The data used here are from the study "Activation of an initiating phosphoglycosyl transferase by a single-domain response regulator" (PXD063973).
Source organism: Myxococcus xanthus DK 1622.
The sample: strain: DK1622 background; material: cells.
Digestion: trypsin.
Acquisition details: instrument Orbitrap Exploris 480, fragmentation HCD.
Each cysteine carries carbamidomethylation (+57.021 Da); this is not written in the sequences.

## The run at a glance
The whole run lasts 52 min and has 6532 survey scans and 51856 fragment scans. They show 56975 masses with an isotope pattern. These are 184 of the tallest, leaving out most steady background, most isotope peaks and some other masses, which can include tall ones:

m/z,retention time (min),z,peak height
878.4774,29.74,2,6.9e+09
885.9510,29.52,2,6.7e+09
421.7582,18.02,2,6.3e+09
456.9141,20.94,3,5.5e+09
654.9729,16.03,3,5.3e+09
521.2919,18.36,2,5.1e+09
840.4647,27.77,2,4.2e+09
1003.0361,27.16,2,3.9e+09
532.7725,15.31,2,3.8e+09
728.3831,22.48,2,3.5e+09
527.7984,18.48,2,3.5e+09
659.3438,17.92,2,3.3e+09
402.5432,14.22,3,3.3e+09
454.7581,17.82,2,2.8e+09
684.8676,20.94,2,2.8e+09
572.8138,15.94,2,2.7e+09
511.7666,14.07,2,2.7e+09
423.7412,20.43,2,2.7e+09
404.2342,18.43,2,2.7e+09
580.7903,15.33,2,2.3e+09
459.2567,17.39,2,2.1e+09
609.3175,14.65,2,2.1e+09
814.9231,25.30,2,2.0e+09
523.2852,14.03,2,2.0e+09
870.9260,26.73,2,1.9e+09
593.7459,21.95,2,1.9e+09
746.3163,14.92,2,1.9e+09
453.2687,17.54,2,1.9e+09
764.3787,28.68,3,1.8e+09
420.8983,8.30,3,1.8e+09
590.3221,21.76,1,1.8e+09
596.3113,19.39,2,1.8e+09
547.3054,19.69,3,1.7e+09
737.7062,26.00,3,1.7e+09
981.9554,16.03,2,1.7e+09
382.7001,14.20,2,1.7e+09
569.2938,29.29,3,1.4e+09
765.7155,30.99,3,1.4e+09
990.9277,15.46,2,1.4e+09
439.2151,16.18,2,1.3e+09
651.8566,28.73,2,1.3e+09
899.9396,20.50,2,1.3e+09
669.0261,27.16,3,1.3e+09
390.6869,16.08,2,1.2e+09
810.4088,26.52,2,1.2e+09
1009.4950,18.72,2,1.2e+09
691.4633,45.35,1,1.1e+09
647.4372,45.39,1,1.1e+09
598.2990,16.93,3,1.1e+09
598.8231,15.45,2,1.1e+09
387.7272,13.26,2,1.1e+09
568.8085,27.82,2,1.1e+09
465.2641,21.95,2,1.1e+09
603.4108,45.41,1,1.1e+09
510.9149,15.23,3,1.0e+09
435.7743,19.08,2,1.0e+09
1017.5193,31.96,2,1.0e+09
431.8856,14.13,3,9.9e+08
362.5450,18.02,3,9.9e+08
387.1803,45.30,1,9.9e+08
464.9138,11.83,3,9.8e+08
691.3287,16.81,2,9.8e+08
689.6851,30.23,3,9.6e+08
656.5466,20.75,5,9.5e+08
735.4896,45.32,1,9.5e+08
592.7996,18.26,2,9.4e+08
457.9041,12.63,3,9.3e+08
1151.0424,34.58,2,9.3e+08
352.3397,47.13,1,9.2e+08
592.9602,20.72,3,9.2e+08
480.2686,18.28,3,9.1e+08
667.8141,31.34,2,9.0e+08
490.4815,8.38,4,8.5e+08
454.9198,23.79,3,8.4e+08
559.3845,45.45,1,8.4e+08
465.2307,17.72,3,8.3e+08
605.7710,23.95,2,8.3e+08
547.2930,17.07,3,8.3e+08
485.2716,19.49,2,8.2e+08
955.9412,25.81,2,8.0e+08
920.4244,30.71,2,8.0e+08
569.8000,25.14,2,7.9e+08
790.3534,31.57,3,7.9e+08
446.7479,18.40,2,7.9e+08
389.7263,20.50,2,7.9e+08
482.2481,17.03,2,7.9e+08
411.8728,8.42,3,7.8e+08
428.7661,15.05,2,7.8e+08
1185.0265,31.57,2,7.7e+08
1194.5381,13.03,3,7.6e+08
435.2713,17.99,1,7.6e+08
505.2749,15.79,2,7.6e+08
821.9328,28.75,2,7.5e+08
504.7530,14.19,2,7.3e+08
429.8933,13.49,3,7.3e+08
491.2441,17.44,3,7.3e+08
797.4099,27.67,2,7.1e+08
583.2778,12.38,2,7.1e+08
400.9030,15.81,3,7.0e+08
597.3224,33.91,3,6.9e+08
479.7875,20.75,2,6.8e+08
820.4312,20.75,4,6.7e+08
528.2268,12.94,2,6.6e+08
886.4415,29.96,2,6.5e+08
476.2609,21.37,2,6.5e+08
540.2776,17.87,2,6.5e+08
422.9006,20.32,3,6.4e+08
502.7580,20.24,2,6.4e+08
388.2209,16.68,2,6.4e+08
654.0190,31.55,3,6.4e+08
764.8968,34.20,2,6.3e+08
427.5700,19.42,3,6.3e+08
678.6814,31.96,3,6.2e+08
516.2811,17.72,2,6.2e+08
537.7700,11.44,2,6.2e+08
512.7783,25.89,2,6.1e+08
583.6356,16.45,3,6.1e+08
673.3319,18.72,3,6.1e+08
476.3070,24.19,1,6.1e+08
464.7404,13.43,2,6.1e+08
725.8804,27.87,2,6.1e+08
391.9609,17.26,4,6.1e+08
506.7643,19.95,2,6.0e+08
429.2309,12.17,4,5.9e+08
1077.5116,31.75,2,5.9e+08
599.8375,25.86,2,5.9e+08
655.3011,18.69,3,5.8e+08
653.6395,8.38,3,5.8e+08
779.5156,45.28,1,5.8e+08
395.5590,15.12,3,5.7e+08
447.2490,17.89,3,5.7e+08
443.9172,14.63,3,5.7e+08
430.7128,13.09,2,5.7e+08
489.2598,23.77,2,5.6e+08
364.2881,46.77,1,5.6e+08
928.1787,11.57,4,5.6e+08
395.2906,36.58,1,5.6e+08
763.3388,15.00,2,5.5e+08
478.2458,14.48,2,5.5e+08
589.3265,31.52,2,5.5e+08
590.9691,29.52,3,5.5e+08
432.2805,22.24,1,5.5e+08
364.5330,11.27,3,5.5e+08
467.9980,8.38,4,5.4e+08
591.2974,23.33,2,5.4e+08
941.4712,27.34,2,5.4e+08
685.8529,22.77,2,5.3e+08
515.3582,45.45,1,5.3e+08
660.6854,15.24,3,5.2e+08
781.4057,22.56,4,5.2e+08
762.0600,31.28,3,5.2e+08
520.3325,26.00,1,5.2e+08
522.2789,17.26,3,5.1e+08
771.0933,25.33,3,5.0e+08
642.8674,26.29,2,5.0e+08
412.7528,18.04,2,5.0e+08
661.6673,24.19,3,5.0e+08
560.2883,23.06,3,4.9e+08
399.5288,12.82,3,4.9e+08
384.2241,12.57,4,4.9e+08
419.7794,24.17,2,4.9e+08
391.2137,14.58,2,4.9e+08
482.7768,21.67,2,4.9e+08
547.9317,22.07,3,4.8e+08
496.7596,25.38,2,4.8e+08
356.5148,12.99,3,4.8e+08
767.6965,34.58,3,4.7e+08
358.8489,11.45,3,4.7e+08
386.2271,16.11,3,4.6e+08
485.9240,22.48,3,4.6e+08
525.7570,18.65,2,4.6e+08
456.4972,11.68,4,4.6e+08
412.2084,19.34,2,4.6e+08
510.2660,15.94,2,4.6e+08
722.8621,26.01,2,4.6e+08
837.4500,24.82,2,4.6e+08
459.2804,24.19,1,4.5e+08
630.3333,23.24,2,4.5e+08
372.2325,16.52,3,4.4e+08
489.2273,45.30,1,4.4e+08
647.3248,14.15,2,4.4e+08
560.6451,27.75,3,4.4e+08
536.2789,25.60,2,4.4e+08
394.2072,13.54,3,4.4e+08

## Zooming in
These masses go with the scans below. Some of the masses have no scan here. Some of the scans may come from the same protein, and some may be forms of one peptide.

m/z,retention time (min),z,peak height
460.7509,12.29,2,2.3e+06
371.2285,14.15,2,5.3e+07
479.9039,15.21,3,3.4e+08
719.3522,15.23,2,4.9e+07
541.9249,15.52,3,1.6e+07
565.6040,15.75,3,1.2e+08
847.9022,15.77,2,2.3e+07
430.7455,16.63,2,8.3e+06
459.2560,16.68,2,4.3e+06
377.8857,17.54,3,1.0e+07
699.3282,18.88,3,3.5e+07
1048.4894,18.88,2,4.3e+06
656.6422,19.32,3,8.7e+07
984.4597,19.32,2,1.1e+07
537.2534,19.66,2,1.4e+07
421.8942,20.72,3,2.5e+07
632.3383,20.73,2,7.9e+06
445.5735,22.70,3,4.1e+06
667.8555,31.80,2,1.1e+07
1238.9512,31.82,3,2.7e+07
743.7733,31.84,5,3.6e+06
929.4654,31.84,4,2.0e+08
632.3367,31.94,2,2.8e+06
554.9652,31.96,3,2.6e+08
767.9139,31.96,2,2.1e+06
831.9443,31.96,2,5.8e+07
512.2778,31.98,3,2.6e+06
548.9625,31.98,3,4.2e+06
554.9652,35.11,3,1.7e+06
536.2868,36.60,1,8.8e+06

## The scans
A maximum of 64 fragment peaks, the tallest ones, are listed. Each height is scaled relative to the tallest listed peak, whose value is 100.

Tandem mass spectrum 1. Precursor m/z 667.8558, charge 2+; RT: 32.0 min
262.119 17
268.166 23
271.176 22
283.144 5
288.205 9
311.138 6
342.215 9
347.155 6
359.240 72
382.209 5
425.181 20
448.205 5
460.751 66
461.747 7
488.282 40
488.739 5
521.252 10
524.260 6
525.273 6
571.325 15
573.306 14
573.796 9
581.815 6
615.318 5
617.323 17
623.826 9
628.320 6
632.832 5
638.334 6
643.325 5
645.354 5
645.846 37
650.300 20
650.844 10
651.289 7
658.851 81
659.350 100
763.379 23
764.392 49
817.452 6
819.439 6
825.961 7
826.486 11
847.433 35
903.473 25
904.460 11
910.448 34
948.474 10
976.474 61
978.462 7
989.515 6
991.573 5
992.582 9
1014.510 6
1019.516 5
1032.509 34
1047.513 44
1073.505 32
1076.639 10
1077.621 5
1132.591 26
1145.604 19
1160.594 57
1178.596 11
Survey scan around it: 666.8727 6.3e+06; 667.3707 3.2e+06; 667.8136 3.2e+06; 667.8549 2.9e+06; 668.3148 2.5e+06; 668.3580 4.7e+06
Call: ATLERFEEALR, 0.99
Protein: Tetratricopeptide repeat protein (MXAN_3218, Q1D7F6)
Peak identities: {"288.205": "y2", "359.240": "y3", "488.282": "y4", "617.323": "y5", "764.392": "y6", "460.751": "y7 2+", "525.273": "y8 2+", "581.815": "y9 2+", "571.325": "b5", "847.433": "b7", "976.474": "b8", "488.739": "b8 2+", "1047.513": "b9", "524.260": "b9 2+", "1160.594": "b10", "271.176": "y2-NH3", "342.215": "y3-NH3", "903.473": "y7-NH3", "1032.509": "y8-NH3", "1145.604": "y9-NH3", "573.306": "y9-NH3 2+", "623.826": "y10-NH3 2+", "268.166": "b3-H2O", "819.439": "a7", "948.474": "a8", "1019.516": "a9", "658.851": "prec-H2O 2+", "659.350": "prec-NH3 2+"}

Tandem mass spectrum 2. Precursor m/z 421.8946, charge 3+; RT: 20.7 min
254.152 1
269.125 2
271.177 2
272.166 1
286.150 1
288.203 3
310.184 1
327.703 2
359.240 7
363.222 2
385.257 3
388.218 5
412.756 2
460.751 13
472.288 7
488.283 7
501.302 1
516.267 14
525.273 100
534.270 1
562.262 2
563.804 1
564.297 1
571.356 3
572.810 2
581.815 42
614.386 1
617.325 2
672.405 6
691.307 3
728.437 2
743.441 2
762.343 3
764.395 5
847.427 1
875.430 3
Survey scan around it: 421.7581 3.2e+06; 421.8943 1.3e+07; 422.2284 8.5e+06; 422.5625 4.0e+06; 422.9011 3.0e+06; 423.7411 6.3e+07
Relative to scan 1, this peptide measures about 71.04 Da lighter. Recurring here: scan 1's y2, y3, y4, y5, y6, y7 2+, y8 2+ and y9 2+.
Call: TLERFEEALR, 0.99
Protein: Tetratricopeptide repeat protein (MXAN_3218, Q1D7F6)
Peak identities: {"288.203": "y2", "359.240": "y3", "488.283": "y4", "617.325": "y5", "764.395": "y6", "460.751": "y7 2+", "525.273": "y8 2+", "581.815": "y9 2+", "271.177": "y2-NH3", "516.267": "y8-H2O 2+", "572.810": "y9-H2O 2+", "286.150": "internal ER", "562.262": "internal ERFE"}

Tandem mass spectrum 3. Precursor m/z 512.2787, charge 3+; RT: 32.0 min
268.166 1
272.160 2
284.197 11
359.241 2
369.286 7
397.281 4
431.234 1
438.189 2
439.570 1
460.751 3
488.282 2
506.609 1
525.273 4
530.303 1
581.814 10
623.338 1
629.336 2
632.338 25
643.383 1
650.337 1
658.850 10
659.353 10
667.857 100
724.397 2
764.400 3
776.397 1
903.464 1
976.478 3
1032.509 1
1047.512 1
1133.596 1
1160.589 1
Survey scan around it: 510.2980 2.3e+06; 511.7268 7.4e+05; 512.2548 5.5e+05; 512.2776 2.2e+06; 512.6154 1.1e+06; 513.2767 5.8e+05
Relative to scan 1, this peptide measures about 200.12 Da heavier. Shared peaks include that scan's y3, y4, y6, y7 2+, y8 2+ and y9 2+.
Call: SLATLERFEEALR, 0.99
Protein: Tetratricopeptide repeat protein (MXAN_3218, Q1D7F6)
Peak identities: {"359.241": "y3", "488.282": "y4", "764.400": "y6", "460.751": "y7 2+", "525.273": "y8 2+", "581.814": "y9 2+", "632.338": "y10 2+", "667.857": "y11 2+", "724.397": "y12 2+", "272.160": "b3", "903.464": "y7-NH3", "1032.509": "y8-NH3", "623.338": "y10-H2O 2+", "658.850": "y11-H2O 2+", "506.609": "prec-NH3 3+", "659.353": "y11-H2O 2+ iso1"}

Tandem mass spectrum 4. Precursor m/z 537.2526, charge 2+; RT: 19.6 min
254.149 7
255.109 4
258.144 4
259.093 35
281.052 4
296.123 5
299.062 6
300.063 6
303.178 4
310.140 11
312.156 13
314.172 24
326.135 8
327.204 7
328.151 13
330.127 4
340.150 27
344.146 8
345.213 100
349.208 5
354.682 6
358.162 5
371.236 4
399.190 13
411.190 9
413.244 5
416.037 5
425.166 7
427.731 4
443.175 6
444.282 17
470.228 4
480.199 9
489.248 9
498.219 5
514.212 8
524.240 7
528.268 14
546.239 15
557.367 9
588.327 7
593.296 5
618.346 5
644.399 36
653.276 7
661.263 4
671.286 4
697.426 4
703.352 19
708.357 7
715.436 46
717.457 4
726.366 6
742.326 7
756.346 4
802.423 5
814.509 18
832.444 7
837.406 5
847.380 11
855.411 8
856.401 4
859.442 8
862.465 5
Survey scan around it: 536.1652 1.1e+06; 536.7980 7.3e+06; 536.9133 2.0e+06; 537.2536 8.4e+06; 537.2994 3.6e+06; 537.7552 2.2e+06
Call: AIEVDPTEAE, 0.80
Protein: Tetratricopeptide repeat protein (MXAN_3218, Q1D7F6), if the peptide is right
Peak identities: {"546.239": "y5", "661.263": "y6", "314.172": "b3", "413.244": "b4", "528.268": "b5", "726.366": "b7", "855.411": "b8", "330.127": "y3-H2O", "742.326": "y7-H2O", "708.357": "b7-H2O", "837.406": "b8-H2O"}

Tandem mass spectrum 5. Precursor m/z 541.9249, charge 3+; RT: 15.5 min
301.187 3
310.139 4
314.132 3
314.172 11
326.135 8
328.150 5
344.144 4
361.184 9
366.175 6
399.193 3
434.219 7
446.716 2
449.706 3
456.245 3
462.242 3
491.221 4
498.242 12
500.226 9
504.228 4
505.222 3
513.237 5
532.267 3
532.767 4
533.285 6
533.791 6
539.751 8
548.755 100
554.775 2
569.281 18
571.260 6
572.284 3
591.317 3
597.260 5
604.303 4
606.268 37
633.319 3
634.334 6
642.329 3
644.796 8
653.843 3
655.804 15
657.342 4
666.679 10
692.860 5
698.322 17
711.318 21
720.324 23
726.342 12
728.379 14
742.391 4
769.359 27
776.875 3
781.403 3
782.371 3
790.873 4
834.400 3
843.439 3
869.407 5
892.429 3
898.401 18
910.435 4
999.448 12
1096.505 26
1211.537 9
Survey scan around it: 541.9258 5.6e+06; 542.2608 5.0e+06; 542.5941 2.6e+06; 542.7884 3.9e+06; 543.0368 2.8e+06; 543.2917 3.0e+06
Call: AIEVDPTEAEAHRDA, 0.99
Protein: Tetratricopeptide repeat protein (MXAN_3218, Q1D7F6)
Peak identities: {"361.184": "y3", "498.242": "y4", "569.281": "y5", "698.322": "y6", "769.359": "y7", "898.401": "y8", "449.706": "y8 2+", "999.448": "y9", "500.226": "y9 2+", "1096.505": "y10", "548.755": "y10 2+", "1211.537": "y11", "606.268": "y11 2+", "655.804": "y12 2+", "720.324": "y13 2+", "776.875": "y14 2+", "314.172": "b3", "491.221": "y9-H2O 2+", "539.751": "y10-H2O 2+", "597.260": "y11-H2O 2+", "711.318": "y13-H2O 2+", "310.139": "internal PTE-H2O", "314.132": "internal DPT", "326.135": "internal EVD-H2O", "328.150": "internal PTE", "344.144": "internal EVD"}

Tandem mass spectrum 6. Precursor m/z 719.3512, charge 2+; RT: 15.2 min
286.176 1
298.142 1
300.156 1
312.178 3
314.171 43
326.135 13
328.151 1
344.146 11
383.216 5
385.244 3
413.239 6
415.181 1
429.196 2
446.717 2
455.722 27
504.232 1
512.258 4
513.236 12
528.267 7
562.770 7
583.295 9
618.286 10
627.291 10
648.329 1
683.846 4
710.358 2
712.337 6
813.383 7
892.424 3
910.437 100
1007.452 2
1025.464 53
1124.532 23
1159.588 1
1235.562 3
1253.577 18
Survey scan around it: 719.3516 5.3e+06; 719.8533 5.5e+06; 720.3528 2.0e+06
Compared with scan 5, this peptide measures about 186.07 Da lighter. Shared peaks include scan 5's b3. Shifted by that mass: scan 5's y4 to 312.178 (y2 here), y5 to 383.216 (y3 here), y6 to 512.258 (y4 here), y7 to 583.295 (y5 here), y8 to 712.337 (y6 here).
Call: AIEVDPTEAEAHR, 0.99
Protein: Tetratricopeptide repeat protein (MXAN_3218, Q1D7F6)
Peak identities: {"312.178": "y2", "383.216": "y3", "512.258": "y4", "583.295": "y5", "712.337": "y6", "813.383": "y7", "910.437": "y8", "455.722": "y8 2+", "1025.464": "y9", "513.236": "y9 2+", "1124.532": "y10", "562.770": "y10 2+", "1253.577": "y11", "627.291": "y11 2+", "314.171": "b3", "413.239": "b4", "528.267": "b5", "892.424": "y8-H2O", "446.717": "y8-H2O 2+", "1007.452": "y9-H2O", "504.232": "y9-H2O 2+", "1235.562": "y11-H2O", "618.286": "y11-H2O 2+", "286.176": "a3", "385.244": "a4", "326.135": "internal EVD-H2O", "328.151": "internal PTE", "344.146": "internal EVD"}

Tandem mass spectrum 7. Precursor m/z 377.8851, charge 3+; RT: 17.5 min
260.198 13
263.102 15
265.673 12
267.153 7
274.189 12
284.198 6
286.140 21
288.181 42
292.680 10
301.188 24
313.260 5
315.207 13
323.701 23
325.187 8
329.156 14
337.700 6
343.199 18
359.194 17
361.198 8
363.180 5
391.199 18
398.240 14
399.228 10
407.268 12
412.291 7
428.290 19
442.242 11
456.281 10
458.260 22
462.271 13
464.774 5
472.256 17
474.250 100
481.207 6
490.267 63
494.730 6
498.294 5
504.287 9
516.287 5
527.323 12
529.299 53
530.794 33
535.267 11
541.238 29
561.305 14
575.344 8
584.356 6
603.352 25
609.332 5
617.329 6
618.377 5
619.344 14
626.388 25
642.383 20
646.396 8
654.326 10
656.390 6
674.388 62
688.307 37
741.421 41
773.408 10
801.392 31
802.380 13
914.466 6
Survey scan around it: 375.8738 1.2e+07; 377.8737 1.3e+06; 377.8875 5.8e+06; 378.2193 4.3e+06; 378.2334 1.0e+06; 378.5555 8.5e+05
Call: FDKVLAVDPK, 0.99
Protein: Tetratricopeptide repeat protein (MXAN_3218, Q1D7F6)
Peak identities: {"359.194": "y3", "458.260": "y4", "529.299": "y5", "642.383": "y6", "263.102": "b2", "391.199": "b3", "490.267": "b4", "603.352": "b5", "674.388": "b6", "337.700": "b6 2+", "472.256": "b4-H2O", "462.271": "a4", "646.396": "a6", "284.198": "internal VLA", "286.140": "internal AVD", "343.199": "internal DKV", "399.228": "internal LAVD", "412.291": "internal KVLA", "456.281": "internal DKVL"}

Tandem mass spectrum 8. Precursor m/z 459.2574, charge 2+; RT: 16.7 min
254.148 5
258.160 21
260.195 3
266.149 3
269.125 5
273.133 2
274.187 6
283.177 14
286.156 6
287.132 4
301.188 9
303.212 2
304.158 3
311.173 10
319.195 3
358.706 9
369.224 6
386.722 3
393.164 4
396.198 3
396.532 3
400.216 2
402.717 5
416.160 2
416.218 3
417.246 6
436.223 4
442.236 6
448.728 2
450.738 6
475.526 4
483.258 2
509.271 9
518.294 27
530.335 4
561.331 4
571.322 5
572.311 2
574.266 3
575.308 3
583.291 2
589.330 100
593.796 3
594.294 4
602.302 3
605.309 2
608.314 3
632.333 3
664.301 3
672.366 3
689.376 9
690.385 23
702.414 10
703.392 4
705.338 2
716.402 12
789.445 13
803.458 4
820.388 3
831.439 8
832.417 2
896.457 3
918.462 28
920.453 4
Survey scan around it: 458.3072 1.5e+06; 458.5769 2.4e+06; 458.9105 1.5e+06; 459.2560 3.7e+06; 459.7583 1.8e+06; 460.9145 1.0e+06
Call: GASLATLER, 0.99
Protein: Tetratricopeptide repeat protein (MXAN_3218, Q1D7F6)
Peak identities: {"304.158": "y2", "417.246": "y3", "518.294": "y4", "589.330": "y5", "702.414": "y6", "789.445": "y7", "400.216": "b5", "287.132": "y2-NH3", "571.322": "y5-H2O", "311.173": "b4-H2O", "483.258": "b6-H2O", "450.738": "prec-NH3 2+"}

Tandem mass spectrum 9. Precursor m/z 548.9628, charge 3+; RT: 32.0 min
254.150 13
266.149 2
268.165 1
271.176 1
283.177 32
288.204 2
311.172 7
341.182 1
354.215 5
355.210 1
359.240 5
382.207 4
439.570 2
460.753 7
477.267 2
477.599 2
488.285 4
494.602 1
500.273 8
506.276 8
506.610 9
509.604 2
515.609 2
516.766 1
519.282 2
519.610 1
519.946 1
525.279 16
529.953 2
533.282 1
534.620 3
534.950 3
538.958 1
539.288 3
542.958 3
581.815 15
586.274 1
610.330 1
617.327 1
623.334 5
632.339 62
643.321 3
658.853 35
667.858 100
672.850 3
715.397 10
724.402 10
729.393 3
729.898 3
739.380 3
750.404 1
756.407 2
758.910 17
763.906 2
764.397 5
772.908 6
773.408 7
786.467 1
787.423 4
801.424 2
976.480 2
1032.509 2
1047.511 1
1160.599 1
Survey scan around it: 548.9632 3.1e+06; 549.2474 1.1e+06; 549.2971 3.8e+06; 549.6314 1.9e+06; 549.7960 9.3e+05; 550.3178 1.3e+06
Relative to scan 3, this peptide measures about 110.05 Da heavier. The two peak together, so the shorter may have broken off the longer in the ion source. Recurring here: that scan's y4, y6, y7 2+, y8 2+, y9 2+, y10 2+, y11 2+ and y12 2+. Shifted by that mass: scan 3's b3 to 382.207 (b5 here).
Call: GAS(-18.01)LATLERFEEALR, 0.75 or GASLAT(-18.01)LERFEEALR, 0.10
Protein: Tetratricopeptide repeat protein (MXAN_3218, Q1D7F6)
Peak identities under the best match: {"288.204": "y2", "359.240": "y3", "488.285": "y4", "617.327": "y5", "764.397": "y6", "460.753": "y7 2+", "525.279": "y8 2+", "581.815": "y9 2+", "632.339": "y10 2+", "667.858": "y11 2+", "724.402": "y12 2+", "758.910": "y13 2+", "506.276": "y13 3+", "529.953": "y14 3+", "311.172": "b4", "382.207": "b5", "271.176": "y2-NH3", "1032.509": "y8-NH3", "516.766": "y8-NH3 2+", "623.334": "y10-H2O 2+", "658.853": "y11-H2O 2+", "715.397": "y12-H2O 2+", "750.404": "y13-NH3 2+", "283.177": "a4", "354.215": "a5", "542.958": "prec-H2O 3+", "254.150": "internal AS(-18.01)L", "506.610": "y13 3+ iso1"}

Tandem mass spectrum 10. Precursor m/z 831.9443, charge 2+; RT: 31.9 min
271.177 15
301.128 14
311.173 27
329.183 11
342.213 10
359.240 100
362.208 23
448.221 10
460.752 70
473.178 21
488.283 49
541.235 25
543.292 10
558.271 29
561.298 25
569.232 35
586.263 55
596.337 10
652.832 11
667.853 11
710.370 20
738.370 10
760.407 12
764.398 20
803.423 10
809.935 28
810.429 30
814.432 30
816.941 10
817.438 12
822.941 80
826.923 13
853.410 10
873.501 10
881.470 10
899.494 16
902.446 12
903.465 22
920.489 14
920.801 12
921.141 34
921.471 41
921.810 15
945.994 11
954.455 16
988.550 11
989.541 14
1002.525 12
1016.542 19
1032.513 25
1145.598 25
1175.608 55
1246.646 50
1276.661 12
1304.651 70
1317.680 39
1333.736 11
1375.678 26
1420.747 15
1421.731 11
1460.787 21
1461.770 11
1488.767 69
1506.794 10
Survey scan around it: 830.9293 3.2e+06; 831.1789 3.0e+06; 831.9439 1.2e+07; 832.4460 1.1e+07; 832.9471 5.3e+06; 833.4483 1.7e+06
Relative to scan 3, this peptide measures about 128.06 Da heavier. The two peak together, so the shorter may have broken off the longer in the ion source. Shared peaks include scan 3's y3, y4, y6, y7 2+ and y11 2+.
Call: GASLATLERFEEALR, 0.99
Protein: Tetratricopeptide repeat protein (MXAN_3218, Q1D7F6)
Peak identities: {"359.240": "y3", "488.283": "y4", "764.398": "y6", "920.489": "y7", "460.752": "y7 2+", "667.853": "y11 2+", "803.423": "y14 2+", "329.183": "b4", "899.494": "b9", "1175.608": "b11", "1304.651": "b12", "652.832": "b12 2+", "1375.678": "b13", "1488.767": "b14", "271.177": "y2-NH3", "342.213": "y3-NH3", "903.465": "y7-NH3", "1032.513": "y8-NH3", "1145.598": "y9-NH3", "1246.646": "y10-NH3", "1317.680": "y11-NH3", "311.173": "b4-H2O", "596.337": "b7-H2O", "881.470": "b9-H2O", "1276.661": "a12", "822.941": "prec-H2O 2+"}

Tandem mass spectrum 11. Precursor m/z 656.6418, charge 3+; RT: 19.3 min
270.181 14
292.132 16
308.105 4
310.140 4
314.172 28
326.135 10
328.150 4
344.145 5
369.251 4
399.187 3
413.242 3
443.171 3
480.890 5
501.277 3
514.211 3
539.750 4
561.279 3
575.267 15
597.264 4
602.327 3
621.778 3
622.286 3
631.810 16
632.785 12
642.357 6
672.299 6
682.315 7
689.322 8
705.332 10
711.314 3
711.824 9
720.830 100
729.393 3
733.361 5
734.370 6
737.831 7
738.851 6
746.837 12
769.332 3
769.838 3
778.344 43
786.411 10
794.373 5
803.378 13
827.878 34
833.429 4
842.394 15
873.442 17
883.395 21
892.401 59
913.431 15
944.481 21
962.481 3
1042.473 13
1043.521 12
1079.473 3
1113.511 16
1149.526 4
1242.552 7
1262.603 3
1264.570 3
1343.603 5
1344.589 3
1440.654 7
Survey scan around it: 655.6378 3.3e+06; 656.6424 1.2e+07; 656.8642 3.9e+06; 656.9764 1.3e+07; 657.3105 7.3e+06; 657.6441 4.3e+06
Compared with scan 5, this peptide measures about 344.15 Da heavier. Shared peaks include that scan's b3. Moved by the same mass: scan 5's y3 to 705.332 (y6 here), y4 to 842.394 (y7 here), y5 to 913.431 (y8 here), y6 to 1042.473 (y9 here), y7 to 1113.511 (y10 here).
Call: AIEVDPTEAEAHRDAALC, 0.99
Protein: Tetratricopeptide repeat protein (MXAN_3218, Q1D7F6)
Peak identities: {"292.132": "y2", "705.332": "y6", "842.394": "y7", "913.431": "y8", "1042.473": "y9", "1113.511": "y10", "1242.552": "y11", "621.778": "y11 2+", "1343.603": "y12", "672.299": "y12 2+", "1440.654": "y13", "720.830": "y13 2+", "778.344": "y14 2+", "827.878": "y15 2+", "892.401": "y16 2+", "314.172": "b3", "413.242": "b4", "803.378": "b15 2+", "711.824": "y13-H2O 2+", "769.332": "y14-H2O 2+", "769.838": "y14-NH3 2+", "883.395": "y16-H2O 2+", "794.373": "b15-H2O 2+", "310.140": "internal PTE-H2O", "326.135": "internal EVD-H2O", "328.150": "internal PTE", "344.145": "internal EVD", "399.187": "internal PTEA"}

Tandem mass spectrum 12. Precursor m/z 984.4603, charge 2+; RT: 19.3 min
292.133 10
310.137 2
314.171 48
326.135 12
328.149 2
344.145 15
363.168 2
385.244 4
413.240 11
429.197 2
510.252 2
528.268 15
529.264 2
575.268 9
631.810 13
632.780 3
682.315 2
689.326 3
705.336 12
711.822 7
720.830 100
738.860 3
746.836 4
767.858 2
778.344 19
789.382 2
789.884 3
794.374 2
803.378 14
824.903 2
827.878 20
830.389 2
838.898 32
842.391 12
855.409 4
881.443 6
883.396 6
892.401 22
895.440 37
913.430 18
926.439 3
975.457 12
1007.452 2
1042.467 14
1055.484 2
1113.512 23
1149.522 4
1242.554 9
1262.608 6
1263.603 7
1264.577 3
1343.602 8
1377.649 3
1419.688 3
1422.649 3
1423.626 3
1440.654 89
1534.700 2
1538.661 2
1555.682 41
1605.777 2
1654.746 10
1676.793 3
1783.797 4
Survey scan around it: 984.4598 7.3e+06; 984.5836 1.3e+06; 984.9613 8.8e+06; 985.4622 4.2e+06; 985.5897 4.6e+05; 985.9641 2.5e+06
Same neutral mass as scan 11, at another charge and at about the same time. The peaks in common include scan 11's y10, y11, y12, y13, y13 2+, y14 2+, y15 2+ and y16 2+.
Call: AIEVDPTEAEAHRDAALC, 0.99
Protein: Tetratricopeptide repeat protein (MXAN_3218, Q1D7F6)
Peak identities: {"292.133": "y2", "363.168": "y3", "705.336": "y6", "842.391": "y7", "913.430": "y8", "1042.467": "y9", "1113.512": "y10", "1242.554": "y11", "1343.602": "y12", "1440.654": "y13", "720.830": "y13 2+", "1555.682": "y14", "778.344": "y14 2+", "1654.746": "y15", "827.878": "y15 2+", "1783.797": "y16", "892.401": "y16 2+", "314.171": "b3", "413.240": "b4", "528.268": "b5", "855.409": "b8", "926.439": "b9", "1055.484": "b10", "1419.688": "b13", "1534.700": "b14", "767.858": "b14 2+", "803.378": "b15 2+", "1676.793": "b16", "838.898": "b16 2+", "895.440": "b17 2+", "1422.649": "y13-H2O", "1423.626": "y13-NH3", "711.822": "y13-H2O 2+", "1538.661": "y14-NH3", "883.396": "y16-H2O 2+", "510.252": "b5-H2O", "794.374": "b15-H2O 2+", "830.389": "b16-NH3 2+", "385.244": "a4", "975.457": "prec-H2O 2+", "310.137": "internal PTE-H2O", "326.135": "internal EVD-H2O", "328.149": "internal PTE", "344.145": "internal EVD"}

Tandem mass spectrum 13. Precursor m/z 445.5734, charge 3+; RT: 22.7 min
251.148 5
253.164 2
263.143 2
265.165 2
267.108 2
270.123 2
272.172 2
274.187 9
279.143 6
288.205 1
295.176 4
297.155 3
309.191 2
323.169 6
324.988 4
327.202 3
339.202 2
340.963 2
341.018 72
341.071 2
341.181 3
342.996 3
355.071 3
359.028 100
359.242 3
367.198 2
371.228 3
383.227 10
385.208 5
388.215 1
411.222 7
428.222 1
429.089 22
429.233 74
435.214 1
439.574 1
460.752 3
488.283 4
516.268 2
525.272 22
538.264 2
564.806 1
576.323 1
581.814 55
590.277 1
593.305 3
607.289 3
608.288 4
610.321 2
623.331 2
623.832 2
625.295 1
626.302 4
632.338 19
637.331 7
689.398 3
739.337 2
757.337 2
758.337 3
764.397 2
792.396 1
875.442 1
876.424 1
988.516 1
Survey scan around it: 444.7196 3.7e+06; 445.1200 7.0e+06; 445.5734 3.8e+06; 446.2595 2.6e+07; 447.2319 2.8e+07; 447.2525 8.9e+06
The same neutral mass as scan 1, in a different charge state, but 9 min earlier. The peaks in common include that scan's y2, y3, y4, y6, y7 2+, y8 2+ and y9 2+.
Call: ATLERFEEALR, 0.99
Protein: Tetratricopeptide repeat protein (MXAN_3218, Q1D7F6)
Peak identities: {"288.205": "y2", "359.242": "y3", "488.283": "y4", "764.397": "y6", "460.752": "y7 2+", "525.272": "y8 2+", "581.814": "y9 2+", "388.215": "y9 3+", "632.338": "y10 2+", "516.268": "y8-H2O 2+", "623.331": "y10-H2O 2+", "623.832": "y10-NH3 2+", "439.574": "prec-H2O 3+"}

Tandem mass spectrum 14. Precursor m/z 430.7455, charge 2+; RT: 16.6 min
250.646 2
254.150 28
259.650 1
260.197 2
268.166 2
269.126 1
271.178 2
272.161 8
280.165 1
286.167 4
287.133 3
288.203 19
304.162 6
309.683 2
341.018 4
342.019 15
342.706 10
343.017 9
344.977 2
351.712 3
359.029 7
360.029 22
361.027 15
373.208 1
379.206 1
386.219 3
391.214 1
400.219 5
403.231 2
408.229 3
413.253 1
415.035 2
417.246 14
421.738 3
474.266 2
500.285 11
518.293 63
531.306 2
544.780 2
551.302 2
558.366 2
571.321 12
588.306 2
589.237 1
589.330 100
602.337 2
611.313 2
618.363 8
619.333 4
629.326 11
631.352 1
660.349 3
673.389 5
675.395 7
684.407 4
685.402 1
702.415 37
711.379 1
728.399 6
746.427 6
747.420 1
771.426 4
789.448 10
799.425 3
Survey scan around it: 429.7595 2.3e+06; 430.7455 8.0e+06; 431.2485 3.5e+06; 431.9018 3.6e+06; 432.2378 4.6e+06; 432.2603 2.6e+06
Compared with scan 8, this peptide measures about 57.02 Da lighter. Recurring here: scan 8's y2, y3, y4, y5, y6 and y7.
Call: ASLATLER, 0.99
Protein: Tetratricopeptide repeat protein (MXAN_3218, Q1D7F6)
Peak identities: {"304.162": "y2", "417.246": "y3", "518.293": "y4", "259.650": "y4 2+", "589.330": "y5", "702.415": "y6", "351.712": "y6 2+", "789.448": "y7", "272.161": "b3", "287.133": "y2-NH3", "400.219": "y3-NH3", "500.285": "y4-H2O", "250.646": "y4-H2O 2+", "571.321": "y5-H2O", "286.167": "y5-H2O 2+", "684.407": "y6-H2O", "342.706": "y6-H2O 2+", "386.219": "y7-H2O 2+", "254.150": "b3-H2O", "421.738": "prec-H2O 2+", "373.208": "internal SLAT"}

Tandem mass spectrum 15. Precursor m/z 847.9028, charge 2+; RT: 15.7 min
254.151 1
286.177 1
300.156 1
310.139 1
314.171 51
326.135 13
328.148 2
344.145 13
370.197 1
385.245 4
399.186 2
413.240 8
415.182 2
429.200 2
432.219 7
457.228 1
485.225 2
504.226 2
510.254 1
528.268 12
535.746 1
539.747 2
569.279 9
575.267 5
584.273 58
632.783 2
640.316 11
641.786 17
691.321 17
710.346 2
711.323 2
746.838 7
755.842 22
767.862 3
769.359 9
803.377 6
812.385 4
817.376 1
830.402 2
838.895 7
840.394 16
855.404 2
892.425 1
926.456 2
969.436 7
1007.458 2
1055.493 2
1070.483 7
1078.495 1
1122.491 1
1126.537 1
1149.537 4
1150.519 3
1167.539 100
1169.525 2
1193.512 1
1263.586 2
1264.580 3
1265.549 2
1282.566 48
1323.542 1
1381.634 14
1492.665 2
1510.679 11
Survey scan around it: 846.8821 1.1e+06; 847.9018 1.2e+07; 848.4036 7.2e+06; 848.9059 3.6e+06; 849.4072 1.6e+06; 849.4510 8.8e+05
Compared with scan 5, the neutral mass is about 71.04 Da heavier. Shared peaks include scan 5's b3. Moved by the same mass: that scan's y3 to 432.219 (y4 here), y4 to 569.279 (y5 here), y5 to 640.316 (y6 here), y6 to 769.359 (y7 here), y7 to 840.394 (y8 here).
Call: AIEVDPTEAEAHRDAA, 0.99
Protein: Tetratricopeptide repeat protein (MXAN_3218, Q1D7F6)
Peak identities: {"432.219": "y4", "569.279": "y5", "640.316": "y6", "769.359": "y7", "840.394": "y8", "969.436": "y9", "485.225": "y9 2+", "1070.483": "y10", "535.746": "y10 2+", "1167.539": "y11", "584.273": "y11 2+", "1282.566": "y12", "641.786": "y12 2+", "1381.634": "y13", "691.321": "y13 2+", "1510.679": "y14", "755.842": "y14 2+", "812.385": "y15 2+", "314.171": "b3", "413.240": "b4", "528.268": "b5", "855.404": "b8", "1055.493": "b10", "1263.586": "b12", "710.346": "b13 2+", "767.862": "b14 2+", "803.377": "b15 2+", "1149.537": "y11-H2O", "1150.519": "y11-NH3", "575.267": "y11-H2O 2+", "1265.549": "y12-NH3", "632.783": "y12-H2O 2+", "1492.665": "y14-H2O", "746.838": "y14-H2O 2+", "510.254": "b5-H2O", "286.177": "a3", "385.245": "a4", "838.895": "prec-H2O 2+", "310.139": "internal PTE-H2O", "326.135": "internal EVD-H2O", "328.148": "internal PTE", "344.145": "internal EVD", "399.186": "internal PTEA", "457.228": "internal IEVD"}

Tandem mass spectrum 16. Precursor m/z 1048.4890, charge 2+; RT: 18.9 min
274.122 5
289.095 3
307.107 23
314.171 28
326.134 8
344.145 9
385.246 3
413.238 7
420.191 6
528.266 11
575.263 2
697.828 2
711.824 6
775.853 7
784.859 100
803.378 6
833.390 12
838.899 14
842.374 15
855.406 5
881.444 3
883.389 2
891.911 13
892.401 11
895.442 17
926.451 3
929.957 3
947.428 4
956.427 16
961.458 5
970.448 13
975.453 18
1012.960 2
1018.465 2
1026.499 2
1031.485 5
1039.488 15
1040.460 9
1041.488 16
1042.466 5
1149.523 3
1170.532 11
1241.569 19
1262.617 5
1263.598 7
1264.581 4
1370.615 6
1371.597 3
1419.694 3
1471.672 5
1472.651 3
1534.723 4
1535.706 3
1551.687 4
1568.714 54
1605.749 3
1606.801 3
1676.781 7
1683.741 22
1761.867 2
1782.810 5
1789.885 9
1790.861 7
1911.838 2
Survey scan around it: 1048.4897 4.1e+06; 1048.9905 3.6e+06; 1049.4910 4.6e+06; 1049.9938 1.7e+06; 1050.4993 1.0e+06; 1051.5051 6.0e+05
Compared with scan 12, this peptide measures about 128.06 Da heavier. Recurring here: that scan's b8, b9, b13, b14, b15 2+, b16, b16 2+ and b17 2+. Shifted by that mass: that scan's y2 to 420.191 (y3 here), y6 to 833.390 (y7 here), y7 to 970.448 (y8 here), y8 to 1041.488 (y9 here), y9 to 1170.532 (y10 here).
Call: AIEVDPTEAEAHRDAALCQ, 0.99
Protein: Tetratricopeptide repeat protein (MXAN_3218, Q1D7F6)
Peak identities: {"307.107": "y2", "420.191": "y3", "833.390": "y7", "970.448": "y8", "1041.488": "y9", "1170.532": "y10", "1241.569": "y11", "1370.615": "y12", "1471.672": "y13", "1568.714": "y14", "784.859": "y14 2+", "1683.741": "y15", "842.374": "y15 2+", "1782.810": "y16", "891.911": "y16 2+", "1911.838": "y17", "956.427": "y17 2+", "1012.960": "y18 2+", "314.171": "b3", "413.238": "b4", "528.266": "b5", "855.406": "b8", "926.451": "b9", "1263.598": "b12", "1419.694": "b13", "1534.723": "b14", "1605.749": "b15", "803.378": "b15 2+", "1676.781": "b16", "838.899": "b16 2+", "1789.885": "b17", "895.442": "b17 2+", "975.453": "b18 2+", "289.095": "y2-H2O", "1551.687": "y14-NH3", "775.853": "y14-H2O 2+", "883.389": "y16-NH3 2+", "947.428": "y17-H2O 2+", "385.246": "a4", "1761.867": "a17", "1039.488": "prec-H2O 2+", "274.122": "internal LC", "326.134": "internal EVD-H2O", "344.145": "internal EVD"}

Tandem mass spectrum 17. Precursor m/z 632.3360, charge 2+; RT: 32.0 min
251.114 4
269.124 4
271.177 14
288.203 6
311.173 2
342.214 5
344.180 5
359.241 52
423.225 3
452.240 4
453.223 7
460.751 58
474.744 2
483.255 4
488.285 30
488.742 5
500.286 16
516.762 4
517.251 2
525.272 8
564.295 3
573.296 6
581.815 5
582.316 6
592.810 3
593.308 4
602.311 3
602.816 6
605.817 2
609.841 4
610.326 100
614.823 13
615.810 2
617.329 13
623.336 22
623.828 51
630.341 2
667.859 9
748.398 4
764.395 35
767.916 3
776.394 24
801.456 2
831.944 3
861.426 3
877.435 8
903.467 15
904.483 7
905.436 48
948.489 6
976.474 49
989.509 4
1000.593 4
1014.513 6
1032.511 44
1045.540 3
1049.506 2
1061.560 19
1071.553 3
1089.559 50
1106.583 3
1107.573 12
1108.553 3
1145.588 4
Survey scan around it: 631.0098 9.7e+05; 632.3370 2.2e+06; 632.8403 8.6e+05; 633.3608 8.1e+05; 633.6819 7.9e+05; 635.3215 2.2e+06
The same neutral mass as scan 2, in a different charge state, but 11 min later. Recurring here: scan 2's y2, y3, y4, y5, y6, y7 2+, y8 2+ and y9 2+.
Call: TLERFEEALR, 0.99
Protein: Tetratricopeptide repeat protein (MXAN_3218, Q1D7F6)
Peak identities: {"288.203": "y2", "359.241": "y3", "488.285": "y4", "617.329": "y5", "764.395": "y6", "460.751": "y7 2+", "525.272": "y8 2+", "581.815": "y9 2+", "344.180": "b3", "500.286": "b4", "776.394": "b6", "905.436": "b7", "453.223": "b7 2+", "976.474": "b8", "488.742": "b8 2+", "1089.559": "b9", "271.177": "y2-NH3", "342.214": "y3-NH3", "903.467": "y7-NH3", "452.240": "y7-NH3 2+", "1032.511": "y8-NH3", "516.762": "y8-NH3 2+", "1145.588": "y9-NH3", "573.296": "y9-NH3 2+", "483.255": "b4-NH3", "1071.553": "b9-H2O", "748.398": "a6", "1061.560": "a9", "623.336": "prec-H2O 2+", "623.828": "prec-NH3 2+", "582.316": "y9 2+ iso1"}

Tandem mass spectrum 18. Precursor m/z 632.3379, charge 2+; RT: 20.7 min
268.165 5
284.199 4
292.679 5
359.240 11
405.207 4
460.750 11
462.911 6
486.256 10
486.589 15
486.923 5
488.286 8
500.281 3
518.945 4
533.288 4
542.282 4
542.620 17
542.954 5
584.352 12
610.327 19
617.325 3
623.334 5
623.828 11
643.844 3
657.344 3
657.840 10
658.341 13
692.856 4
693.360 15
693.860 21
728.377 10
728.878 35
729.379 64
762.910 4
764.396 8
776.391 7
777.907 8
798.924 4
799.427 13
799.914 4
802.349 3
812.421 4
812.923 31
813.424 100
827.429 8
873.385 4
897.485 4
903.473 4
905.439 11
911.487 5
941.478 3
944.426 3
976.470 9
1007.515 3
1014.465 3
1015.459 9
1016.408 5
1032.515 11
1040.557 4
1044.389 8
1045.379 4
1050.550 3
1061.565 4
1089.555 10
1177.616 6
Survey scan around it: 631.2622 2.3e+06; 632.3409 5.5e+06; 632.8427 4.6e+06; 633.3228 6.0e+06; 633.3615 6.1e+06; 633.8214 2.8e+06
Same neutral mass as scan 2, at another charge and at about the same time. Recurring here: that scan's y3, y4, y5, y6 and y7 2+.
Call: TLERFEEALR, 0.99
Protein: Tetratricopeptide repeat protein (MXAN_3218, Q1D7F6)
Peak identities: {"359.240": "y3", "488.286": "y4", "617.325": "y5", "764.396": "y6", "460.750": "y7 2+", "500.281": "b4", "776.391": "b6", "905.439": "b7", "976.470": "b8", "1089.555": "b9", "903.473": "y7-NH3", "1032.515": "y8-NH3", "1061.565": "a9", "623.334": "prec-H2O 2+", "623.828": "prec-NH3 2+"}

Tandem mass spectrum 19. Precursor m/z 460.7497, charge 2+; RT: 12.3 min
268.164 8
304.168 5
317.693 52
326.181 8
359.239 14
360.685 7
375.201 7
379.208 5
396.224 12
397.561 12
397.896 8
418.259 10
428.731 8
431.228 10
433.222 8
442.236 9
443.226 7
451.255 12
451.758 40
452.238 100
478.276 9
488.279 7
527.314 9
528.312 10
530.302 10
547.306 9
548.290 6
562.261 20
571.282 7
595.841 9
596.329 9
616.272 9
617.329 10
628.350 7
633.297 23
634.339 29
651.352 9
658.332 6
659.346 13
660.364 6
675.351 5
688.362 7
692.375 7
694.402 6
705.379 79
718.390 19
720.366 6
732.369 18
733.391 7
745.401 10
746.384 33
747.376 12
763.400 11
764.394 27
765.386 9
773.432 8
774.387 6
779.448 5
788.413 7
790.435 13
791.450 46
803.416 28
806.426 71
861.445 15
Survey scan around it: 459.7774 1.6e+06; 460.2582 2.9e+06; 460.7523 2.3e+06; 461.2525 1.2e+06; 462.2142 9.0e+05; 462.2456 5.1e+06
Compared with scan 17, the neutral mass is about 343.17 Da lighter. Shared peaks include scan 17's y3, y4, y5 and y6. Moved by the same mass: scan 17's b6 to 433.222 (b3 here), b7 to 562.261 (b4 here), b8 to 633.297 (b5 here), b9 to 746.384 (b6 here).
Call: RFEEALR, 0.99
Protein: Tetratricopeptide repeat protein (MXAN_3218, Q1D7F6)
Peak identities: {"359.239": "y3", "488.279": "y4", "617.329": "y5", "764.394": "y6", "433.222": "b3", "562.261": "b4", "633.297": "b5", "746.384": "b6", "747.376": "y6-NH3", "616.272": "b5-NH3", "718.390": "a6", "452.238": "prec-NH3 2+"}

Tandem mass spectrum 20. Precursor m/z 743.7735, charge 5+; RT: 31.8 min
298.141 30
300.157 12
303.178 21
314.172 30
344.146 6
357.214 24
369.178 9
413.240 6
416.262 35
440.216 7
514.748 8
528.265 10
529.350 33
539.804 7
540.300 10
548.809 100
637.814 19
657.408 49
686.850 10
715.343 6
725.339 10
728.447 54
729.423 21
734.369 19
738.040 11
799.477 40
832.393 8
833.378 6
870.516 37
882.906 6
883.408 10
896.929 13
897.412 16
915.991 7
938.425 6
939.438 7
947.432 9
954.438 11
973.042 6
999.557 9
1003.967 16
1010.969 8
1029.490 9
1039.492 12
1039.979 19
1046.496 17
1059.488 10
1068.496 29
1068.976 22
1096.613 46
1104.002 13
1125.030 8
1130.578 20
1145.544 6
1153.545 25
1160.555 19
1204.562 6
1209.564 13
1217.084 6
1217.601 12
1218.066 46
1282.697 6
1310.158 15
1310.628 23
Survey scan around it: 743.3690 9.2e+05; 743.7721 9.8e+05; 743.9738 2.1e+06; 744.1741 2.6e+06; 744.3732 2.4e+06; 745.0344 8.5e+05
Compared with scan 16, the neutral mass is about 1618.87 Da heavier. Recurring here: scan 16's b3, b4 and b5.
Call: AIEVDPTEAEAHRDAALCQLELGEPEAAAQLLQR, 0.90
Protein: Tetratricopeptide repeat protein (MXAN_3218, Q1D7F6)
Peak identities: {"303.178": "y2", "416.262": "y3", "529.350": "y4", "657.408": "y5", "728.447": "y6", "799.477": "y7", "870.516": "y8", "999.557": "y9", "1096.613": "y10", "548.809": "y10 2+", "1282.697": "y12", "314.172": "b3", "413.240": "b4", "528.265": "b5", "1039.492": "b19 2+", "1160.555": "b21 2+", "1217.084": "b22 2+", "539.804": "y10-H2O 2+", "540.300": "y10-NH3 2+", "298.141": "internal PEA", "300.157": "internal ELG", "344.146": "internal EVD", "369.178": "internal PEAA", "440.216": "internal PEAAA"}

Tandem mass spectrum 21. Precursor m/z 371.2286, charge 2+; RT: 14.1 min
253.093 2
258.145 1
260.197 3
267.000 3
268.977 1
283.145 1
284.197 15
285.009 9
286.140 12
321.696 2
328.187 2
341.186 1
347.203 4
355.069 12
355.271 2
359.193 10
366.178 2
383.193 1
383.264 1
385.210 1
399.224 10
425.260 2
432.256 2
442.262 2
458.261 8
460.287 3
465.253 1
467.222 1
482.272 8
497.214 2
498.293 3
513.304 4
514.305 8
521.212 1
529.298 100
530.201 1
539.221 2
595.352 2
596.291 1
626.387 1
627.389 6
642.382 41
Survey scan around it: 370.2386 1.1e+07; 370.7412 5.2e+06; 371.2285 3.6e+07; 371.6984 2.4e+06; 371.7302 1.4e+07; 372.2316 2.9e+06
Compared with scan 7, the neutral mass is about 390.19 Da lighter. The peaks in common include that scan's y3, y4, y5 and y6. Shifted by that mass: scan 7's b6 to 284.197 (b3 here).
Call: VLAVDPK, 0.99
Protein: Tetratricopeptide repeat protein (MXAN_3218, Q1D7F6)
Peak identities: {"359.193": "y3", "458.261": "y4", "529.298": "y5", "642.382": "y6", "321.696": "y6 2+", "284.197": "b3", "383.264": "b4", "498.293": "b5", "355.271": "a4", "286.140": "internal AVD", "383.193": "internal AVDP", "399.224": "internal LAVD"}

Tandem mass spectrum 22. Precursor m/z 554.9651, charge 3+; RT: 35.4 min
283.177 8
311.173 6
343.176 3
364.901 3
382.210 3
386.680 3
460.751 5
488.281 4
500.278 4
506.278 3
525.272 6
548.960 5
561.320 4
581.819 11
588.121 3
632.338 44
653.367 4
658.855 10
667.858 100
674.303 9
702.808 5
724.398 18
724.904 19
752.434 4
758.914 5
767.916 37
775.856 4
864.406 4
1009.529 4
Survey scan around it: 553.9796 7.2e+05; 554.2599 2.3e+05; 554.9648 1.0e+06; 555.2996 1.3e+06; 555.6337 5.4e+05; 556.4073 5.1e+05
Same neutral mass as scan 10, at another charge, but 3 min later. Recurring here: scan 10's y4, y7 2+ and y11 2+.
Call: GASLATLERFEEALR, 0.99
Protein: Tetratricopeptide repeat protein (MXAN_3218, Q1D7F6)
Peak identities: {"488.281": "y4", "460.751": "y7 2+", "525.272": "y8 2+", "581.819": "y9 2+", "632.338": "y10 2+", "667.858": "y11 2+", "724.398": "y12 2+", "767.916": "y13 2+", "658.855": "y11-H2O 2+", "758.914": "y13-H2O 2+", "311.173": "b4-H2O", "382.210": "b5-H2O", "548.960": "prec-H2O 3+", "724.904": "y12 2+ iso1"}

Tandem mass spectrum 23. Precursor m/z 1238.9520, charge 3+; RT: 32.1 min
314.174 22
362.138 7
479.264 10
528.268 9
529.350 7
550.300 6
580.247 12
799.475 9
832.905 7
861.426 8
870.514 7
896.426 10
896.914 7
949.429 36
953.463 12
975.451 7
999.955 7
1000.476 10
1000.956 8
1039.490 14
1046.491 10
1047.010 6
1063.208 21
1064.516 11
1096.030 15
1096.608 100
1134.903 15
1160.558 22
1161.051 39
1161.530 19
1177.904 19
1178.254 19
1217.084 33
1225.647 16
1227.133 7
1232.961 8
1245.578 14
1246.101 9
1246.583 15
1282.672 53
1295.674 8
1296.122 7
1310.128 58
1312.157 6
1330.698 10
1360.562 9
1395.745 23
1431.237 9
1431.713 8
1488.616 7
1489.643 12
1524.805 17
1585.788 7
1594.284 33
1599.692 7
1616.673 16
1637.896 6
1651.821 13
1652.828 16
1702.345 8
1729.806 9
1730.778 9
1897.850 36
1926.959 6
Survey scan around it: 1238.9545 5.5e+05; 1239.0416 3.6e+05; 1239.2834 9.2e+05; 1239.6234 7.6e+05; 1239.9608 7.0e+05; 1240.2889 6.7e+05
The same neutral mass as scan 20, in a different charge state and at about the same time. Recurring here: scan 20's b19 2+, b21 2+, b22 2+, y4, y7, y8, y10 and y12.
Call: AIEVDPTEAEAHRDAALCQLELGEPEAAAQLLQR, 0.90
Protein: Tetratricopeptide repeat protein (MXAN_3218, Q1D7F6)
Peak identities: {"529.350": "y4", "799.475": "y7", "870.514": "y8", "1096.608": "y10", "1225.647": "y11", "1282.672": "y12", "1395.745": "y13", "1524.805": "y14", "1637.896": "y15", "1330.698": "y24 2+", "1594.284": "y29 2+", "1651.821": "y30 2+", "314.174": "b3", "528.268": "b5", "975.451": "b18 2+", "1039.490": "b19 2+", "1096.030": "b20 2+", "1160.558": "b21 2+", "1217.084": "b22 2+", "1245.578": "b23 2+", "1310.128": "b24 2+", "1585.788": "y29-NH3 2+", "1232.961": "prec-H2O 3+", "1161.051": "b21 2+ iso1"}

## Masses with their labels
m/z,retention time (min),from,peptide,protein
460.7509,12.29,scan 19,RFEEALR,Tetratricopeptide repeat protein (Q1D7F6)
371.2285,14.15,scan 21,VLAVDPK,Tetratricopeptide repeat protein (Q1D7F6)
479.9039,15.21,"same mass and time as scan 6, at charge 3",AIEVDPTEAEAHR,Tetratricopeptide repeat protein (Q1D7F6)
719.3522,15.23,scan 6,AIEVDPTEAEAHR,Tetratricopeptide repeat protein (Q1D7F6)
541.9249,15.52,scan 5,AIEVDPTEAEAHRDA,Tetratricopeptide repeat protein (Q1D7F6)
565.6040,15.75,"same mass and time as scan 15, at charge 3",AIEVDPTEAEAHRDAA,Tetratricopeptide repeat protein (Q1D7F6)
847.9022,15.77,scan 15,AIEVDPTEAEAHRDAA,Tetratricopeptide repeat protein (Q1D7F6)
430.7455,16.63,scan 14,ASLATLER,Tetratricopeptide repeat protein (Q1D7F6)
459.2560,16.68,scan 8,GASLATLER,Tetratricopeptide repeat protein (Q1D7F6)
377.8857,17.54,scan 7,FDKVLAVDPK,Tetratricopeptide repeat protein (Q1D7F6)
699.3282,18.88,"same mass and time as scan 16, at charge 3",AIEVDPTEAEAHRDAALCQ,Tetratricopeptide repeat protein (Q1D7F6)
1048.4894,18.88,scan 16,AIEVDPTEAEAHRDAALCQ,Tetratricopeptide repeat protein (Q1D7F6)
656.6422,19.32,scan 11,AIEVDPTEAEAHRDAALC,Tetratricopeptide repeat protein (Q1D7F6)
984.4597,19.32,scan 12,AIEVDPTEAEAHRDAALC,Tetratricopeptide repeat protein (Q1D7F6)
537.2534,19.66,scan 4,AIEVDPTEAE (uncertain),"Tetratricopeptide repeat protein (Q1D7F6), if the peptide is right"
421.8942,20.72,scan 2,TLERFEEALR,Tetratricopeptide repeat protein (Q1D7F6)
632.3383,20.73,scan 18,TLERFEEALR,Tetratricopeptide repeat protein (Q1D7F6)
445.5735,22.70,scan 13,ATLERFEEALR,Tetratricopeptide repeat protein (Q1D7F6)
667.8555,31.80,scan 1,ATLERFEEALR,Tetratricopeptide repeat protein (Q1D7F6)
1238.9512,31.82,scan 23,AIEVDPTEAEAHRDAALCQLELGEPEAAAQLLQR,Tetratricopeptide repeat protein (Q1D7F6)
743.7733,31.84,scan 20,AIEVDPTEAEAHRDAALCQLELGEPEAAAQLLQR,Tetratricopeptide repeat protein (Q1D7F6)
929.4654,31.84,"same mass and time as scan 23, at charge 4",AIEVDPTEAEAHRDAALCQLELGEPEAAAQLLQR,Tetratricopeptide repeat protein (Q1D7F6)
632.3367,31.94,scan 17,TLERFEEALR,Tetratricopeptide repeat protein (Q1D7F6)
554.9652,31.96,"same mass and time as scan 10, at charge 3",GASLATLERFEEALR,Tetratricopeptide repeat protein (Q1D7F6)
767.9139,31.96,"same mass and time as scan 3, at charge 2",SLATLERFEEALR,Tetratricopeptide repeat protein (Q1D7F6)
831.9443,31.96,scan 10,GASLATLERFEEALR,Tetratricopeptide repeat protein (Q1D7F6)
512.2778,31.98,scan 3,SLATLERFEEALR,Tetratricopeptide repeat protein (Q1D7F6)
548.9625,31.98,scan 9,GAS(-18.01)LATLERFEEALR (site uncertain),Tetratricopeptide repeat protein (Q1D7F6)
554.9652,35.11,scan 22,GASLATLERFEEALR,Tetratricopeptide repeat protein (Q1D7F6)
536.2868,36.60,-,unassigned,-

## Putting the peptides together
- Scans 1, 2, 3, 5, 6, 7, 8, 9, 10, 11, 12, 13, 14, 15, 16, 17, 18, 19, 20, 21, 22 and 23: 15 peptides of Tetratricopeptide repeat protein (MXAN_3218, Q1D7F6). These scans cover residues 28-37, 46-60 and 65-98 of its 188 residues. Scan 4 may belong here too.